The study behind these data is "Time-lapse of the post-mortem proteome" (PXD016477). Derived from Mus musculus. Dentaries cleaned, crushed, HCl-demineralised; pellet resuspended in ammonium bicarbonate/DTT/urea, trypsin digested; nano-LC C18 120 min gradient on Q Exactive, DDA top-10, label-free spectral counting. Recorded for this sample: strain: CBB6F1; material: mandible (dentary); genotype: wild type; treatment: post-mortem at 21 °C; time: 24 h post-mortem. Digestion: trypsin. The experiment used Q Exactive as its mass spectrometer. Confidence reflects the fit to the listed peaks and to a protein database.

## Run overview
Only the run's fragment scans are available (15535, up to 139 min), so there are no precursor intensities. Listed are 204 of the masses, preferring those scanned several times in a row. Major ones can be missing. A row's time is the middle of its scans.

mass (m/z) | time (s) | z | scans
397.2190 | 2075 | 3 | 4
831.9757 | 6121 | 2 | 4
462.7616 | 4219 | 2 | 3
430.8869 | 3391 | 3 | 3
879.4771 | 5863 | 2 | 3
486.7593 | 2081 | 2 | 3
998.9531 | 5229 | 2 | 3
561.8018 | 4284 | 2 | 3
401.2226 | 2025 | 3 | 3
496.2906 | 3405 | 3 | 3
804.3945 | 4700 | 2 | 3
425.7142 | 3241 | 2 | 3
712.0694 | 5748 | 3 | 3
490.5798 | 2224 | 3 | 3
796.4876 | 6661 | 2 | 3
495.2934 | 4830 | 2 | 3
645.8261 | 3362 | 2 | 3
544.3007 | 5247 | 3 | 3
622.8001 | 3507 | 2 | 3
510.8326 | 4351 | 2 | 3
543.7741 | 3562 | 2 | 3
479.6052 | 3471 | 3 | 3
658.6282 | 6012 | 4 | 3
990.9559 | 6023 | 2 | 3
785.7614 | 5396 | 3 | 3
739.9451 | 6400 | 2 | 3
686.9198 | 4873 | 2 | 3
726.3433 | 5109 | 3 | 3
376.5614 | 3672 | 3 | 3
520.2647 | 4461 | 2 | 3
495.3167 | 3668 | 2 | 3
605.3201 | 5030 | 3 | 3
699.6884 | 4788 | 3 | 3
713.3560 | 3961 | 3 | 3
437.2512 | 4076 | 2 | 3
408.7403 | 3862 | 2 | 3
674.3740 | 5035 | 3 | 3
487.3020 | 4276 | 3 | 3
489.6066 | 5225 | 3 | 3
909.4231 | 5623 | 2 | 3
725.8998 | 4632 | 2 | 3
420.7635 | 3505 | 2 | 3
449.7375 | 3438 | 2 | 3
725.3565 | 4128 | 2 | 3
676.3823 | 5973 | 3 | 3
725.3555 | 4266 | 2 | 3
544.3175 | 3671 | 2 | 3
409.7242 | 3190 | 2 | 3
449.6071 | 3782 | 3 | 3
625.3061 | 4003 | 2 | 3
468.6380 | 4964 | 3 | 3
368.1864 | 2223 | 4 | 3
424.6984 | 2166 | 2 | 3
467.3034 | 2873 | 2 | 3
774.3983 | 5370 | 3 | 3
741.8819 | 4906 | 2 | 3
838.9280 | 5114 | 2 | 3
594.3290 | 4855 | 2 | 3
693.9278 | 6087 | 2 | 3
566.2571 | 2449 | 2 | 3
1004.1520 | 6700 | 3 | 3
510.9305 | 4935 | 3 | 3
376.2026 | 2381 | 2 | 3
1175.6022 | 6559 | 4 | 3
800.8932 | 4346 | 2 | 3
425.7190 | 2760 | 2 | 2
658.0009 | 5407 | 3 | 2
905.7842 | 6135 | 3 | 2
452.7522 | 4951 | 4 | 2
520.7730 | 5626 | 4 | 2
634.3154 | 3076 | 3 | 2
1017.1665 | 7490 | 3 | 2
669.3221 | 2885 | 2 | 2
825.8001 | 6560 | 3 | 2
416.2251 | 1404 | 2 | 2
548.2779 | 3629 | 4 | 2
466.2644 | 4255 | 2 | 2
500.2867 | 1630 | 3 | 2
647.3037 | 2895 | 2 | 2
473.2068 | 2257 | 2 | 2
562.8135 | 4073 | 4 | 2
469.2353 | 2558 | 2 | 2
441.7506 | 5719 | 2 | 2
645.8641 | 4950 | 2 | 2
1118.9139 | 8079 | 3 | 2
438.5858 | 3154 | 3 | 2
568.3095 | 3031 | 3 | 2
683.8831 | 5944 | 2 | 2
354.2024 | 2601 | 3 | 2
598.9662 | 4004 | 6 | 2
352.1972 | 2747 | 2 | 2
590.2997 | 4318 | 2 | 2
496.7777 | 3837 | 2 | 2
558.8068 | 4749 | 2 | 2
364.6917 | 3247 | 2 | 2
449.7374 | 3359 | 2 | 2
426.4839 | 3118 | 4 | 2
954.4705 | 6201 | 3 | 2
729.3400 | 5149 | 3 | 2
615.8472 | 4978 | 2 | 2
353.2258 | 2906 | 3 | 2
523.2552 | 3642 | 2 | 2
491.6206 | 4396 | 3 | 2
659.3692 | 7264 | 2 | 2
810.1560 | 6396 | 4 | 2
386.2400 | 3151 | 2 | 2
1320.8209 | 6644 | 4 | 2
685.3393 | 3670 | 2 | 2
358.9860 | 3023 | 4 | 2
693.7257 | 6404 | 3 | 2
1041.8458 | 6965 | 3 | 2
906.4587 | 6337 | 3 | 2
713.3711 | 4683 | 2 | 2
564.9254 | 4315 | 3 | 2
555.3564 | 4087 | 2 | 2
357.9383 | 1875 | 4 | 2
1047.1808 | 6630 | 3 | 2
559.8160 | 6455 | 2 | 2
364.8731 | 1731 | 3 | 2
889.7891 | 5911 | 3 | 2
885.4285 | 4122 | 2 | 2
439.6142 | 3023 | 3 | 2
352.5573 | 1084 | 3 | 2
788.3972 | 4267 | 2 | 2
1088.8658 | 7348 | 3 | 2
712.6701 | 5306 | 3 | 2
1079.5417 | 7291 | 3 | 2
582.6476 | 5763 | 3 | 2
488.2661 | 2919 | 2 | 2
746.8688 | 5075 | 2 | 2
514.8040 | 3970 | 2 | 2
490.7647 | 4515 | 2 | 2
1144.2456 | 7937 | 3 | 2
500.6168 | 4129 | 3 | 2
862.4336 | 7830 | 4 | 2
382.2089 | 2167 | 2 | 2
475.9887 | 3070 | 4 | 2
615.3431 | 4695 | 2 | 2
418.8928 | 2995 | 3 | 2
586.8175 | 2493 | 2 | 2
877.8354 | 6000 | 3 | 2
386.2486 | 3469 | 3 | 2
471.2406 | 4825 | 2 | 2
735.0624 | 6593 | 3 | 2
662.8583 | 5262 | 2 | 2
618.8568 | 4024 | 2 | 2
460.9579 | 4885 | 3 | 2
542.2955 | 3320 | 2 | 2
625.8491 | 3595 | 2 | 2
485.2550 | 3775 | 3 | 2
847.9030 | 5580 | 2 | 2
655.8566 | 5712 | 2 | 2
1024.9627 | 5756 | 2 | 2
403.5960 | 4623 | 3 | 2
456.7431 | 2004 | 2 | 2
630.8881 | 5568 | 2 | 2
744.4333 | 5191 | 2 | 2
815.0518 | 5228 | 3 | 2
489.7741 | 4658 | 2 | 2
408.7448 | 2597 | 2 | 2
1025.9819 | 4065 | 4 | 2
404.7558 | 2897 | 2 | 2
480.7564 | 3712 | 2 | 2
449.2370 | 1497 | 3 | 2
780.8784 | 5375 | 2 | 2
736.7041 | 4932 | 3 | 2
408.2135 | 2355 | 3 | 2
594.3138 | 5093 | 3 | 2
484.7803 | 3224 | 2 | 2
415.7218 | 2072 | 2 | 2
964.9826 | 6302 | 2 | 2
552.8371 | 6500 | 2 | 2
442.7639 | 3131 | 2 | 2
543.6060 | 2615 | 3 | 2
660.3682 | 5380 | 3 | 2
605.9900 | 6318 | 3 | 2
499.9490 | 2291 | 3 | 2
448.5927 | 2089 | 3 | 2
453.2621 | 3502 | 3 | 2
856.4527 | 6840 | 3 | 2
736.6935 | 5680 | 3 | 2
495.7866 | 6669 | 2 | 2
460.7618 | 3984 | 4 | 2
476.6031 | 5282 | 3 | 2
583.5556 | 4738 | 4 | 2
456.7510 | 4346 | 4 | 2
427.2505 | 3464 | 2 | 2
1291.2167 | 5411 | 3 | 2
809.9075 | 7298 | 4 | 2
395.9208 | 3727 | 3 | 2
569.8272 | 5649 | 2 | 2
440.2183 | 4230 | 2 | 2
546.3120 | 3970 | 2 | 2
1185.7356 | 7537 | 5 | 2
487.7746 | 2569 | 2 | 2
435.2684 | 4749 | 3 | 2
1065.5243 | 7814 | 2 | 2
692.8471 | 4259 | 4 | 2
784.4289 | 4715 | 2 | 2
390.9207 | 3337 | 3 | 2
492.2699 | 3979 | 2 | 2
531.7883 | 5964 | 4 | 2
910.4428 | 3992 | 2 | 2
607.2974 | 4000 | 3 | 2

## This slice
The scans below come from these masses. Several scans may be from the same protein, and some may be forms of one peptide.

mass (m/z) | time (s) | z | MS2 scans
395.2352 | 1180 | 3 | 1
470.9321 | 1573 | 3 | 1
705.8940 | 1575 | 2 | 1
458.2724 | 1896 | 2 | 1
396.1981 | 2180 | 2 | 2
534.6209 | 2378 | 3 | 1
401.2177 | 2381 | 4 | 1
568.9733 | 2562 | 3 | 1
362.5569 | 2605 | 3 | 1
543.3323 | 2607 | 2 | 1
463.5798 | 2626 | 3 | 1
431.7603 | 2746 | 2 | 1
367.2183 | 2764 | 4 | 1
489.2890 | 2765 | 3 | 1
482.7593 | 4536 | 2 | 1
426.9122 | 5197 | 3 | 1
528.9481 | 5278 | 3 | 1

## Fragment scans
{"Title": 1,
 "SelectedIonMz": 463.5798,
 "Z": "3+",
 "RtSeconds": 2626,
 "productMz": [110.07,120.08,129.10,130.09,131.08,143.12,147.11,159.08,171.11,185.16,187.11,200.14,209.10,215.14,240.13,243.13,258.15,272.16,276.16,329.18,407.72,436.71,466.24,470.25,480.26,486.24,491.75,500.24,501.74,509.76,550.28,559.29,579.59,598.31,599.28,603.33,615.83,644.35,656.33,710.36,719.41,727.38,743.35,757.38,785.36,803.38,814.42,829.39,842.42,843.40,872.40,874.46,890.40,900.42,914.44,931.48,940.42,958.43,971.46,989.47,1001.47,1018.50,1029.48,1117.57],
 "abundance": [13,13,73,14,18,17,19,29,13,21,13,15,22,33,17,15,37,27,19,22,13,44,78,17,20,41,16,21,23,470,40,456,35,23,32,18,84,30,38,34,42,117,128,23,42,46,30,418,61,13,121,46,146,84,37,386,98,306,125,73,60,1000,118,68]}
First choice: TGIVSGFGRTHEK
Assignment confidence: 99%
Source protein: Coagulation factor X (F10, O88947)
What each peak is: immonium H = 110.07, immonium F = 120.08, y1-H2O = 129.10, y1-NH3 = 130.09, a2 = 131.08, internal GI-CO = 143.12, y1 = 147.11, b2 = 159.08, internal GI = 171.11, internal VS = 187.11, y2-H2O = 258.15, b3 = 272.16, y2 = 276.16, y8++ = 466.24, b10-NH3++ = 480.26, y9++ = 509.76, y10-H2O++ = 550.28, y10++ = 559.29, y11++ = 615.83, y12++ = 644.35, y6-NH3 = 710.36, y6 = 727.38, y8 = 931.48, y9-NH3 = 1001.47, y9 = 1018.50, y10 = 1117.57

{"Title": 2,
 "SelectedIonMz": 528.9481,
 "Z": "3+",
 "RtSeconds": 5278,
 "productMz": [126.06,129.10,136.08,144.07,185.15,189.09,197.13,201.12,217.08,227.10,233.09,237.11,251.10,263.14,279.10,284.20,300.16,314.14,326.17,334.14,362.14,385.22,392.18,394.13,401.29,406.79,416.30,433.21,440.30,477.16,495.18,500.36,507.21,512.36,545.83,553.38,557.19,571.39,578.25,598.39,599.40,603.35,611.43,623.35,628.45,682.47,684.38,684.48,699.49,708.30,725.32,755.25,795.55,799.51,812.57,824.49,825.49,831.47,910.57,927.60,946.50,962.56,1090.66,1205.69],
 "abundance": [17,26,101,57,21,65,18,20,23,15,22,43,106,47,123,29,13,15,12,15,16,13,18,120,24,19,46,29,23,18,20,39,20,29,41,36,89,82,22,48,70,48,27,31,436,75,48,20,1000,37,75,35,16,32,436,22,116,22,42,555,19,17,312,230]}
First choice: DTYDYDIAVLRLK
Assignment confidence: 99%
Source protein: Coagulation factor X (F10, O88947)
What each peak is: y1-H2O = 129.10, immonium Y = 136.08, a2 = 189.09, b2 = 217.08, internal YD-CO = 251.10, internal YD = 279.10, internal IAV = 284.20, internal DIA = 300.16, b3-H2O = 362.14, internal YDI = 392.18, internal DYD = 394.13, y7++ = 406.79, y3 = 416.30, internal AVLR = 440.30, b4-H2O = 477.16, b4 = 495.18, internal DYDI = 507.21, y4-NH3 = 512.36, y9++ = 545.83, internal YDYD = 557.19, y10++ = 603.35, y5-NH3 = 611.43, y5 = 628.45, y6-NH3 = 682.47, y6 = 699.49, b6-H2O = 755.25, y7-NH3 = 795.55, y7 = 812.57, y8-NH3 = 910.57, y8 = 927.60, y9 = 1090.66, y10 = 1205.69

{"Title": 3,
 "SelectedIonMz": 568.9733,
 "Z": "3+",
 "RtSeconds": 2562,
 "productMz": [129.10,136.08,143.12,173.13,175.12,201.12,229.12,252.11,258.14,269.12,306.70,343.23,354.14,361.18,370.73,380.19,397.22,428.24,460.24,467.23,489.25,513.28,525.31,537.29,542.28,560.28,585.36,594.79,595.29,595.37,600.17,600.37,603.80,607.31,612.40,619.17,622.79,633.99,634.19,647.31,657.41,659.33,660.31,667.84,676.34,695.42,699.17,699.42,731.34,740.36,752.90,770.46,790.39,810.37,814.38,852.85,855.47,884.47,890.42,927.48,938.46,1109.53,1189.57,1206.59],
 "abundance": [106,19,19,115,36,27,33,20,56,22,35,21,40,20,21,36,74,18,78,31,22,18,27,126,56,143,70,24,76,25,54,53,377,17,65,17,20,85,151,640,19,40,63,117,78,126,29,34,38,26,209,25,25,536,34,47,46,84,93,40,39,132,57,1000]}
First choice: SLGLKPGNKYSAQGER
Assignment confidence: 99%
Source protein: Eukaryotic translation elongation factor 1 epsilon-1 (Eef1e1, Q9D1M4)
What each peak is: immonium Y = 136.08, a2 = 173.13, y1 = 175.12, b2 = 201.12, b3 = 258.14, internal PGN = 269.12, y3 = 361.18, internal KPGN = 397.22, y4 = 489.25, y5 = 560.28, y11-H2O++ = 594.79, y11-NH3++ = 595.29, y11++ = 603.80, y6 = 647.31, y12-NH3++ = 659.33, y12++ = 667.84, y14++ = 752.90, y7 = 810.37, y8 = 938.46, y10 = 1109.53, y11-NH3 = 1189.57, y11 = 1206.59

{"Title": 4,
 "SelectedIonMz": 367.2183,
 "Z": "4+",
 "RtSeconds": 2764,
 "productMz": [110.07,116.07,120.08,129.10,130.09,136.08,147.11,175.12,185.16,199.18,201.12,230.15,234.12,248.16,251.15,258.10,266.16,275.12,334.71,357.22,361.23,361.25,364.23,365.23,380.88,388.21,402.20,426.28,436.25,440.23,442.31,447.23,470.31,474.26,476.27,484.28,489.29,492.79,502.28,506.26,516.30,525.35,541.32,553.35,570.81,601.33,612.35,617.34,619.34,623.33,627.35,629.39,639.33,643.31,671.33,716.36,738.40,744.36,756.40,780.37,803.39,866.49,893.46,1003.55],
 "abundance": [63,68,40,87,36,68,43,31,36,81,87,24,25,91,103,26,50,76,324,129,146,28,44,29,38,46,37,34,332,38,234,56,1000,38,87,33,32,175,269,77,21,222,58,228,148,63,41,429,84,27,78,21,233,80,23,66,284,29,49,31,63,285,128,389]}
First choice: VILHHKVYDLTK
Assignment confidence: 99%
Source protein: Cytochrome b5 (Cyb5a, P56395)
What each peak is: immonium H = 110.07, y2-NH3++ = 116.07, y1-H2O = 129.10, y1-NH3 = 130.09, immonium Y = 136.08, y1 = 147.11, a2 = 185.16, y2-H2O = 230.15, y2 = 248.16, y3 = 361.25, internal ILH = 364.23, y9+++ = 380.88, internal LHH = 388.21, y4 = 476.27, prec+++ = 489.29, y8++ = 502.28, internal KVYD = 506.26, internal LHHK = 516.30, y9++ = 570.81, b10-NH3++ = 601.33, y10++ = 627.35, y5 = 639.33, y6 = 738.40, y7 = 866.49, y8 = 1003.55

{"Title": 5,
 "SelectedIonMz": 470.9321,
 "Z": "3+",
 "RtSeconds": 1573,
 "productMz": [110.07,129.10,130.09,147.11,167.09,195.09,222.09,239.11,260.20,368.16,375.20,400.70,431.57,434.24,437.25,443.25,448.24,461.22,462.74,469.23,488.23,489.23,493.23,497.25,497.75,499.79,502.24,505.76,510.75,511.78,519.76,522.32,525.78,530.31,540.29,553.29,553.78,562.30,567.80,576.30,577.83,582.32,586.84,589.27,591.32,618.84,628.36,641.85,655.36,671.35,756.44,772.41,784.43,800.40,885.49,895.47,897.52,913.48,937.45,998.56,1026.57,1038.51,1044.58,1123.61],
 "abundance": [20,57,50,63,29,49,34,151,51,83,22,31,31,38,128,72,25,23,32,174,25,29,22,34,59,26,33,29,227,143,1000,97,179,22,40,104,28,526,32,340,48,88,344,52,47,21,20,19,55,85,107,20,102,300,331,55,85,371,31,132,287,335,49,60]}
First choice: THEKGRQSNILK
Assignment confidence: 99%
Source protein: Coagulation factor X (F10, O88947)
What each peak is: immonium H = 110.07, y1-H2O = 129.10, y1-NH3 = 130.09, y1 = 147.11, b2 = 239.11, y2 = 260.20, b3 = 368.16, y11+++ = 437.25, b8++ = 462.74, b9-H2O++ = 510.75, b9++ = 519.76, y9++ = 522.32, b10++ = 576.30, y10-H2O++ = 577.83, y10++ = 586.84, y8-H2O = 897.52, b9 = 1038.51

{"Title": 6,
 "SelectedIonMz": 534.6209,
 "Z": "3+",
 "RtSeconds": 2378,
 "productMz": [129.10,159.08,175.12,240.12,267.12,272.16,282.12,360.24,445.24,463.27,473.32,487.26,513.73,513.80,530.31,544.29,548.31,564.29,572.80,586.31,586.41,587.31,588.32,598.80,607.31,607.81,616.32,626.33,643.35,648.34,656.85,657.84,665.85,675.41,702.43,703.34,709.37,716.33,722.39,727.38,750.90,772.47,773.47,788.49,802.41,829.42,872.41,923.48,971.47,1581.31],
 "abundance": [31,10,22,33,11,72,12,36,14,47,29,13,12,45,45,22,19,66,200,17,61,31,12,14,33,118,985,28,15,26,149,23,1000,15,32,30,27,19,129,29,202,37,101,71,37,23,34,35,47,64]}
Relative to scan 1, the neutral mass is about 213.12 Da heavier. Recurring here: that scan's b2 and b3. Shifted by that mass, divided by the ion's charge: that scan's y1 to 360.24 (y3 here), y8++ to 572.80 (y10++ here), y9++ to 616.32 (y11++ here), y10++ to 665.85 (y12++ here), y11++ to 722.39 (y13++ here).
First choice: TGIVSGFGRTHEKGR
Assignment confidence: 99%
Source protein: Coagulation factor X (F10, O88947)
What each peak is: b2 = 159.08, y1 = 175.12, b3 = 272.16, y3 = 360.24, y9++ = 544.29, y10-NH3++ = 564.29, y10++ = 572.80, y11-H2O++ = 607.31, y11-NH3++ = 607.81, y11++ = 616.32, y5 = 626.33, y12-H2O++ = 656.85, y12++ = 665.85, y6-H2O = 709.37, y13++ = 722.39, y6 = 727.38, y14++ = 750.90, y8-NH3 = 923.48

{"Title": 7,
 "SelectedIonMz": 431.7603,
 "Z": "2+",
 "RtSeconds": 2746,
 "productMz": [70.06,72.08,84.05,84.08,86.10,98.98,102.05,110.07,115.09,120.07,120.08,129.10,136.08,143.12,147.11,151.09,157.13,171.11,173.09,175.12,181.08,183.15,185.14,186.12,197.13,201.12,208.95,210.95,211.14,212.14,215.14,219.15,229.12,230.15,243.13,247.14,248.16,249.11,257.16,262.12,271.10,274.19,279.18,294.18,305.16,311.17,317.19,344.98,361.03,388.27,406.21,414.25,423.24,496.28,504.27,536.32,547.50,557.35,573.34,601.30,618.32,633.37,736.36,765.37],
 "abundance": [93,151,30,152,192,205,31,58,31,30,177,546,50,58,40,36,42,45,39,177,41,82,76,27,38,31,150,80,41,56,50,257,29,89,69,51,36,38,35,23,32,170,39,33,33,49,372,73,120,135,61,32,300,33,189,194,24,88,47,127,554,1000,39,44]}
First choice: KTPITFR
Assignment confidence: 95%
Source protein: Coagulation factor X (F10, O88947)
What each peak is: immonium P = 70.06, immonium K-NH3 = 84.08, immonium L/I = 86.10, immonium F = 120.08, y1 = 175.12, b2-H2O = 212.14, b2 = 230.15, y2-NH3 = 305.16, y5++ = 317.19, y3-NH3 = 406.21, y3 = 423.24, y4 = 536.32, y5 = 633.37

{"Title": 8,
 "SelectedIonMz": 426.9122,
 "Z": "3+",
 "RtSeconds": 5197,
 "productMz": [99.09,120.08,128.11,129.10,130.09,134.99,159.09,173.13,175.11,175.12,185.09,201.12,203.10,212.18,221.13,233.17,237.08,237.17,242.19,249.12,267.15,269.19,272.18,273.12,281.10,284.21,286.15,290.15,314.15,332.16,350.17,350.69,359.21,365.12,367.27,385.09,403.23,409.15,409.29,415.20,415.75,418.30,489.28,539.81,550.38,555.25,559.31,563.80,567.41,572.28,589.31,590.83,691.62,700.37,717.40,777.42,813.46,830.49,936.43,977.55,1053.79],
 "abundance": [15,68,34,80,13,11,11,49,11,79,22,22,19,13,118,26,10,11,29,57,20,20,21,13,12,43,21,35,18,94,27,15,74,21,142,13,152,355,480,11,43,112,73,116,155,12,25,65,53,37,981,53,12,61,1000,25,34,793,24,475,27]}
First choice: VTTFLKWIDR
Assignment confidence: 99%
Source protein: Coagulation factor X (F10, O88947)
What each peak is: immonium F = 120.08, immonium W = 159.09, a2 = 173.13, internal TT-CO = 175.11, y1 = 175.12, internal TT-H2O = 185.09, b2 = 201.12, internal TT = 203.10, internal TF-CO = 221.13, internal LK = 242.19, internal TF = 249.12, y2-NH3 = 273.12, y4-H2O++ = 286.15, y2 = 290.15, internal TTF-H2O = 332.16, internal TTF = 350.17, y5-NH3++ = 350.69, y5++ = 359.21, y3 = 403.23, internal WID = 415.20, y6++ = 415.75, y7++ = 489.28, y8++ = 539.81, y4-NH3 = 572.28, y4 = 589.31, y5-NH3 = 700.37, y5 = 717.40, y6-NH3 = 813.46, y6 = 830.49, y7 = 977.55

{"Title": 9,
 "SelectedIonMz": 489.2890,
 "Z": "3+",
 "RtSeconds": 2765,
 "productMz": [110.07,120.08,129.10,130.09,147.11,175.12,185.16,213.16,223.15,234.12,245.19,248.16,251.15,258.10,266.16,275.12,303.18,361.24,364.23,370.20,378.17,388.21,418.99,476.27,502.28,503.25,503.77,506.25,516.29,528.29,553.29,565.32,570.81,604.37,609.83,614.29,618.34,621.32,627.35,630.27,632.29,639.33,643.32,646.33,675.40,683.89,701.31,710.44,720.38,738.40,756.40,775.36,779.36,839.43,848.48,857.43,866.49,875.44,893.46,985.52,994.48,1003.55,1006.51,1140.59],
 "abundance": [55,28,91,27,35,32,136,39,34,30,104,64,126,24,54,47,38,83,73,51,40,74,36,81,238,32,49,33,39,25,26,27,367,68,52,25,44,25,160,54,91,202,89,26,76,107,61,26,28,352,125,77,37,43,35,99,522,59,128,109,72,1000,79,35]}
Same neutral mass as scan 4, at another charge and at about the same time. The peaks in common include scan 4's y4, y5, y6, y7, y8, y8++, y9++ and y10++.
First choice: VILHHKVYDLTK
Assignment confidence: 99%
Source protein: Cytochrome b5 (Cyb5a, P56395)
What each peak is: immonium H = 110.07, y1-H2O = 129.10, y1-NH3 = 130.09, y1 = 147.11, a2 = 185.16, b2 = 213.16, internal LH-CO = 223.15, y2 = 248.16, internal LH = 251.15, internal HK = 266.16, internal HH = 275.12, y3 = 361.24, internal ILH = 364.23, internal VYD = 378.17, internal LHH = 388.21, y4 = 476.27, y8++ = 502.28, internal HKVY = 528.29, y9++ = 570.81, y5-H2O = 621.32, y10++ = 627.35, y5 = 639.33, y11++ = 683.89, b6-H2O = 710.44, y6-H2O = 720.38, y6 = 738.40, y7-H2O = 848.48, y7 = 866.49, y8 = 1003.55

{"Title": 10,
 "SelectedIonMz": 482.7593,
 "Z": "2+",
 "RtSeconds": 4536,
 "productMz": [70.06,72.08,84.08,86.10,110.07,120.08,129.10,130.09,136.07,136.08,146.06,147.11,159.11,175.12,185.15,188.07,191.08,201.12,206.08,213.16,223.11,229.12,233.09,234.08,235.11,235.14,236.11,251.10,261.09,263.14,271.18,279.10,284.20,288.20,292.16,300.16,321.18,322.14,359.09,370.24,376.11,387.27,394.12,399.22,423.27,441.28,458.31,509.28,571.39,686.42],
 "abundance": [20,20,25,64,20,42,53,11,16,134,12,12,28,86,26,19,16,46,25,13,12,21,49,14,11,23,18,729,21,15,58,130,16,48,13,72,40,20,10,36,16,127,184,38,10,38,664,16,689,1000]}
First choice: DYDIAVLR
Assignment confidence: 99%
Source protein: Coagulation factor X (F10, O88947)
What each peak is: immonium V = 72.08, immonium L/I = 86.10, immonium Y = 136.08, y1 = 175.12, internal DI-CO = 201.12, internal VL = 213.16, internal DI = 229.12, a2 = 251.10, b2-H2O = 261.09, y2-NH3 = 271.18, b2 = 279.10, internal IAV = 284.20, y2 = 288.20, internal DIA = 300.16, y3-NH3 = 370.24, b3-H2O = 376.11, y3 = 387.27, b3 = 394.12, internal DIAV = 399.22, y4-NH3 = 441.28, y4 = 458.31, y5 = 571.39, y6 = 686.42

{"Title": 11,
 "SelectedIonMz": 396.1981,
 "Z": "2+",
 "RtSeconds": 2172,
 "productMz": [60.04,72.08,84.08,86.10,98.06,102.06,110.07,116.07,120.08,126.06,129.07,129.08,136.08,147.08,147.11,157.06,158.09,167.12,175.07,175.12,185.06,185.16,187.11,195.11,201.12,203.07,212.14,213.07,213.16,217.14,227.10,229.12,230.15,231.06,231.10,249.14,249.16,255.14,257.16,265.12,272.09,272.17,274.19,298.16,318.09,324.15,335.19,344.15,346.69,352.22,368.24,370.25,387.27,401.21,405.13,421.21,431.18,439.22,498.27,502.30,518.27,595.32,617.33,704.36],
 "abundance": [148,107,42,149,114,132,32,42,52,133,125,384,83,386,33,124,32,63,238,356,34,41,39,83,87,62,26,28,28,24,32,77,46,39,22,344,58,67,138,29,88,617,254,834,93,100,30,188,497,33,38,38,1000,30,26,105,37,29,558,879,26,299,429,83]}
First choice: SSDDLVR
Assignment confidence: 99%
Source protein: Coagulation factor X (F10, O88947)
What each peak is: a1 = 60.04, immonium V = 72.08, immonium L/I = 86.10, a2 = 147.08, b2-H2O = 157.06, y1-NH3 = 158.09, b2 = 175.07, y1 = 175.12, internal SD-H2O = 185.06, internal LV-CO = 185.16, internal DL-CO = 201.12, internal SD = 203.07, internal LV = 213.16, internal DL = 229.12, internal DD = 231.06, y2-NH3 = 257.16, b3-H2O = 272.09, y2 = 274.19, internal SDD = 318.09, internal DDL = 344.15, y3-NH3 = 370.25, y3 = 387.27, b4 = 405.13, internal SDDL = 431.18, y4 = 502.30, y5 = 617.33, y6 = 704.36

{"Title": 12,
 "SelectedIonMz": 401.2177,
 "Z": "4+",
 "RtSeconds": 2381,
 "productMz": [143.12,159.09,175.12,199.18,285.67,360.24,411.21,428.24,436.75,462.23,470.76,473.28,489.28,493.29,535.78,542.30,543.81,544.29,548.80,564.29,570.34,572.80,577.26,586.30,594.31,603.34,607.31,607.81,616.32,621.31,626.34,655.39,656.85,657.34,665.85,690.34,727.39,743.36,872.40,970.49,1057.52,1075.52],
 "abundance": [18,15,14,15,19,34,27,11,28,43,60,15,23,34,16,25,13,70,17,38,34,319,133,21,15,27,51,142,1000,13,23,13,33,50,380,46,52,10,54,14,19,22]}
The same neutral mass as scan 6, in a different charge state and at about the same time. The peaks in common include that scan's y1, y3, y5, y6, y9++, y10++, y11++ and y12++.
First choice: TGIVSGFGRTHEKGR
Assignment confidence: 99%
Source protein: Coagulation factor X (F10, O88947)
What each peak is: y1 = 175.12, y3 = 360.24, y11+++ = 411.21, y8++ = 470.76, y4 = 489.28, y9-NH3++ = 535.78, y9++ = 544.29, y10-NH3++ = 564.29, y10++ = 572.80, y11-H2O++ = 607.31, y11-NH3++ = 607.81, y11++ = 616.32, y5 = 626.34, y12-H2O++ = 656.85, y12-NH3++ = 657.34, y12++ = 665.85, y6 = 727.39

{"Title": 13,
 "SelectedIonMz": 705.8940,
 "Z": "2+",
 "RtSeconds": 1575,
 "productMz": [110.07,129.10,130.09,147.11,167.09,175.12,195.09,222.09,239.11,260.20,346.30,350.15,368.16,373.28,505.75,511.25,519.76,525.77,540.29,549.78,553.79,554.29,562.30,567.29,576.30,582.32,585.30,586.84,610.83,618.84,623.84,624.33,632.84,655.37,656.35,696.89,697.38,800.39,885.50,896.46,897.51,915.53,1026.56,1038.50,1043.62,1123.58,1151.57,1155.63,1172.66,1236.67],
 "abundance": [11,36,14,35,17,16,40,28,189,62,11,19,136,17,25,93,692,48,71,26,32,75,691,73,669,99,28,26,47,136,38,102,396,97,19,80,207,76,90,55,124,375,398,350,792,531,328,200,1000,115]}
The same neutral mass as scan 5, at another charge and at about the same time. Shared peaks include scan 5's b2, b3, b9, b9++, b10++, y1, y2 and y10++.
First choice: THEKGRQSNILK
Assignment confidence: 99%
Source protein: Coagulation factor X (F10, O88947)
What each peak is: immonium H = 110.07, y1-H2O = 129.10, y1-NH3 = 130.09, y1 = 147.11, b2 = 239.11, y2 = 260.20, b3-H2O = 350.15, b3 = 368.16, y3 = 373.28, b9-NH3++ = 511.25, b9++ = 519.76, b10-H2O++ = 567.29, b10++ = 576.30, y10++ = 586.84, b11-H2O++ = 623.84, b11-NH3++ = 624.33, b11++ = 632.84, y11++ = 655.37, prec-H2O++ = 696.89, prec-NH3++ = 697.38, y8 = 915.53, b9 = 1038.50, y9 = 1043.62, b10 = 1151.57, y10-NH3 = 1155.63, y10 = 1172.66

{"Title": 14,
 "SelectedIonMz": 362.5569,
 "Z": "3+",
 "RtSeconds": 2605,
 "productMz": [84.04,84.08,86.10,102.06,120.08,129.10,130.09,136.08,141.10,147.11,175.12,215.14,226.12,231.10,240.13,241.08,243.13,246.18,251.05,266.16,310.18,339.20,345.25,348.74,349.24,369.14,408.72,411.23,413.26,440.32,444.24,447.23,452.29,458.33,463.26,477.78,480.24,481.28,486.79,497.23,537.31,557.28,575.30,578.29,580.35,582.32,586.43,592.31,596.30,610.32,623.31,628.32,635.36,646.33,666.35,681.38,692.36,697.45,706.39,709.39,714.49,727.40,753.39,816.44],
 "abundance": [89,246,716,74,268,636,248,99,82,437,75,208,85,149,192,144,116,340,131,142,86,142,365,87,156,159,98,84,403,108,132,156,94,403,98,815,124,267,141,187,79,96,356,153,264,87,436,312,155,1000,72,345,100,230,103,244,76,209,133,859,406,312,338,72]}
First choice: IEEQKIVVK
Assignment confidence: 99%
Source protein: Large ribosomal subunit protein eL34 (Rpl34, Q9D1R9)
What each peak is: immonium E-H2O = 84.04, immonium K-NH3 = 84.08, immonium L/I = 86.10, immonium E = 102.06, y1-H2O = 129.10, y1-NH3 = 130.09, y1 = 147.11, a2 = 215.14, b2 = 243.13, y2 = 246.18, y3 = 345.25, y6-NH3++ = 349.24, y7-H2O++ = 413.26, y4-H2O = 440.32, y4 = 458.33, y8-H2O++ = 477.78, y8++ = 486.79, y5 = 586.43, b5-H2O = 610.32, b5 = 628.32, y6-NH3 = 697.45, y6 = 714.49

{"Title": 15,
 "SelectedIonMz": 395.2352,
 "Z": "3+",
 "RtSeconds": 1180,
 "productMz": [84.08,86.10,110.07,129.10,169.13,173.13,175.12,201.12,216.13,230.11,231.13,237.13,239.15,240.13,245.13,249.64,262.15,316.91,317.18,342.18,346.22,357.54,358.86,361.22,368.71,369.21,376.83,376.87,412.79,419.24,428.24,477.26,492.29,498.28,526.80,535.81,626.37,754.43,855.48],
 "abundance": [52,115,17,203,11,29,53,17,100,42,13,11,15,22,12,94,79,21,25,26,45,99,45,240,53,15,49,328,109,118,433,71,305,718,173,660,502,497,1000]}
First choice: LSKTQKHVSR
Assignment confidence: 99%
Source protein: Large ribosomal subunit protein eL34 (Rpl34, Q9D1R9)
What each peak is: immonium K-NH3 = 84.08, immonium L/I = 86.10, immonium H = 110.07, a2 = 173.13, y1 = 175.12, b2 = 201.12, internal SK = 216.13, internal TQ = 230.11, internal HV = 237.13, y2-NH3 = 245.13, y4++ = 249.64, y2 = 262.15, internal SKT = 317.18, y9+++ = 357.54, y3 = 361.22, y6-H2O++ = 368.71, y6-NH3++ = 369.21, y7-H2O++ = 419.24, y7++ = 428.24, y8++ = 492.29, y4 = 498.28, y9-H2O++ = 526.80, y9++ = 535.81, y5 = 626.37, y6 = 754.43, y7 = 855.48

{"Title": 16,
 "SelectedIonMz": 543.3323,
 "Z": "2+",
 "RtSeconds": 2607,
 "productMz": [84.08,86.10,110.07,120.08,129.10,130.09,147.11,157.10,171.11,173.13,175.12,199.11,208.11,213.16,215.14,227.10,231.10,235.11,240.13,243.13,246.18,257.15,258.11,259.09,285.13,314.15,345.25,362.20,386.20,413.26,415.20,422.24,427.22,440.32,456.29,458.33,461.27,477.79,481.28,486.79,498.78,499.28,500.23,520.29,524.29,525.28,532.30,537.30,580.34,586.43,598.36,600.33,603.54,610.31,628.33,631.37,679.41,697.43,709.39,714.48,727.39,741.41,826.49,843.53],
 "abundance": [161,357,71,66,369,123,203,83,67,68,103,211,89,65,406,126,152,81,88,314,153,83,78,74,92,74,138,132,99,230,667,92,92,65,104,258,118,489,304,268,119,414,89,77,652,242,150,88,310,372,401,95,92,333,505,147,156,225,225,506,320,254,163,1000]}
Same neutral mass as scan 14, at another charge and at about the same time. The peaks in common include that scan's b5, y1, y2, y3, y4, y5, y6 and y8++.
First choice: IEEQKIVVK
Assignment confidence: 99%
Source protein: Large ribosomal subunit protein eL34 (Rpl34, Q9D1R9)
What each peak is: immonium K-NH3 = 84.08, immonium L/I = 86.10, y1-H2O = 129.10, y1-NH3 = 130.09, y1 = 147.11, internal IV = 213.16, a2 = 215.14, internal EE-CO = 231.10, b2 = 243.13, y2 = 246.18, internal EQ = 258.11, internal EE = 259.09, y3 = 345.25, b6-H2O++ = 362.20, internal EQK = 386.20, y7-H2O++ = 413.26, y4-H2O = 440.32, y4 = 458.33, b8-H2O++ = 461.27, y8-H2O++ = 477.79, y8++ = 486.79, internal EQKI = 499.28, b4 = 500.23, y5 = 586.43, b5-H2O = 610.31, b5 = 628.33, y6 = 714.48, b6 = 741.41, y7 = 843.53

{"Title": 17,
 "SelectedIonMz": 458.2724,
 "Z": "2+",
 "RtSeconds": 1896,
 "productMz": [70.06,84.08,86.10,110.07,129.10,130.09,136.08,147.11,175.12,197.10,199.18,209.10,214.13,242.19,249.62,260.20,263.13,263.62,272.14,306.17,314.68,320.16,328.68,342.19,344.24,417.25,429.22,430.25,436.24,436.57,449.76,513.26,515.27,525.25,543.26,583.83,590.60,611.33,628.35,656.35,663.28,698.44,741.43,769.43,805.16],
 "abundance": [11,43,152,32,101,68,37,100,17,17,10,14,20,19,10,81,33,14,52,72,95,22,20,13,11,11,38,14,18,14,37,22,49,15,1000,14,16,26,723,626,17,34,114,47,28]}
Compared with scan 13, the neutral mass is about 495.24 Da lighter. Recurring here: scan 13's y1 and y2. Moved by the same mass, divided by the ion's charge: that scan's b9 to 543.26 (b5 here), b9++ to 272.14 (b5++ here), b10 to 656.35 (b6 here), b10++ to 328.68 (b6++ here).
First choice: GRQSNILK
Assignment confidence: 85%
Other contenders: other - 15%
Source protein: Coagulation factor X (F10, O88947)
What each peak is: immonium K-NH3 = 84.08, immonium L/I = 86.10, y1-H2O = 129.10, y1-NH3 = 130.09, y1 = 147.11, b2-NH3 = 197.10, b2 = 214.13, y2-H2O = 242.19, y2 = 260.20, b5-H2O++ = 263.13, b5-NH3++ = 263.62, b5++ = 272.14, b6-NH3++ = 320.16, b6++ = 328.68, b3 = 342.19, b4 = 429.22, prec-NH3++ = 449.76, a5 = 515.27, b5-H2O = 525.25, b5 = 543.26, a6 = 628.35, b6 = 656.35, a7 = 741.43, b7 = 769.43

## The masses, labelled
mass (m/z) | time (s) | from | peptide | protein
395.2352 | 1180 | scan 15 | LSKTQKHVSR | Rpl34
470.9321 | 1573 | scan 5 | THEKGRQSNILK | F10
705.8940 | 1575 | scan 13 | THEKGRQSNILK | F10
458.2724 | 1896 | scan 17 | GRQSNILK | F10
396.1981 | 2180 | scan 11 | SSDDLVR | F10
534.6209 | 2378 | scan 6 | TGIVSGFGRTHEKGR | F10
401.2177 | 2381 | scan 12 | TGIVSGFGRTHEKGR | F10
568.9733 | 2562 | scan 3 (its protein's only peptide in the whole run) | SLGLKPGNKYSAQGER | Eef1e1 (rests on one peptide)
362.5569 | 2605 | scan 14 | IEEQKIVVK | Rpl34
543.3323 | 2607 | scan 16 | IEEQKIVVK | Rpl34
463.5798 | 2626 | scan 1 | TGIVSGFGRTHEK | F10
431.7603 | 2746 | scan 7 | KTPITFR | F10
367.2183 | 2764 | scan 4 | VILHHKVYDLTK | Cyb5a
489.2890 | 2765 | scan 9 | VILHHKVYDLTK | Cyb5a
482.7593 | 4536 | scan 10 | DYDIAVLR | F10
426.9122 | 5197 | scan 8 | VTTFLKWIDR | F10
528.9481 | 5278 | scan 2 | DTYDYDIAVLRLK | F10

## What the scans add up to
- Scans 1, 2, 5, 6, 7, 8, 10, 11, 12, 13 and 17: 9 peptides of Coagulation factor X (F10, O88947). These scans cover residues 225-231, 314-332, 355-375 and 452-461 of its 481 residues.
- Scans 14, 15 and 16: 2 peptides of Large ribosomal subunit protein eL34 (Rpl34, Q9D1R9). These scans cover residues 67-76 and 97-105 of its 117 residues.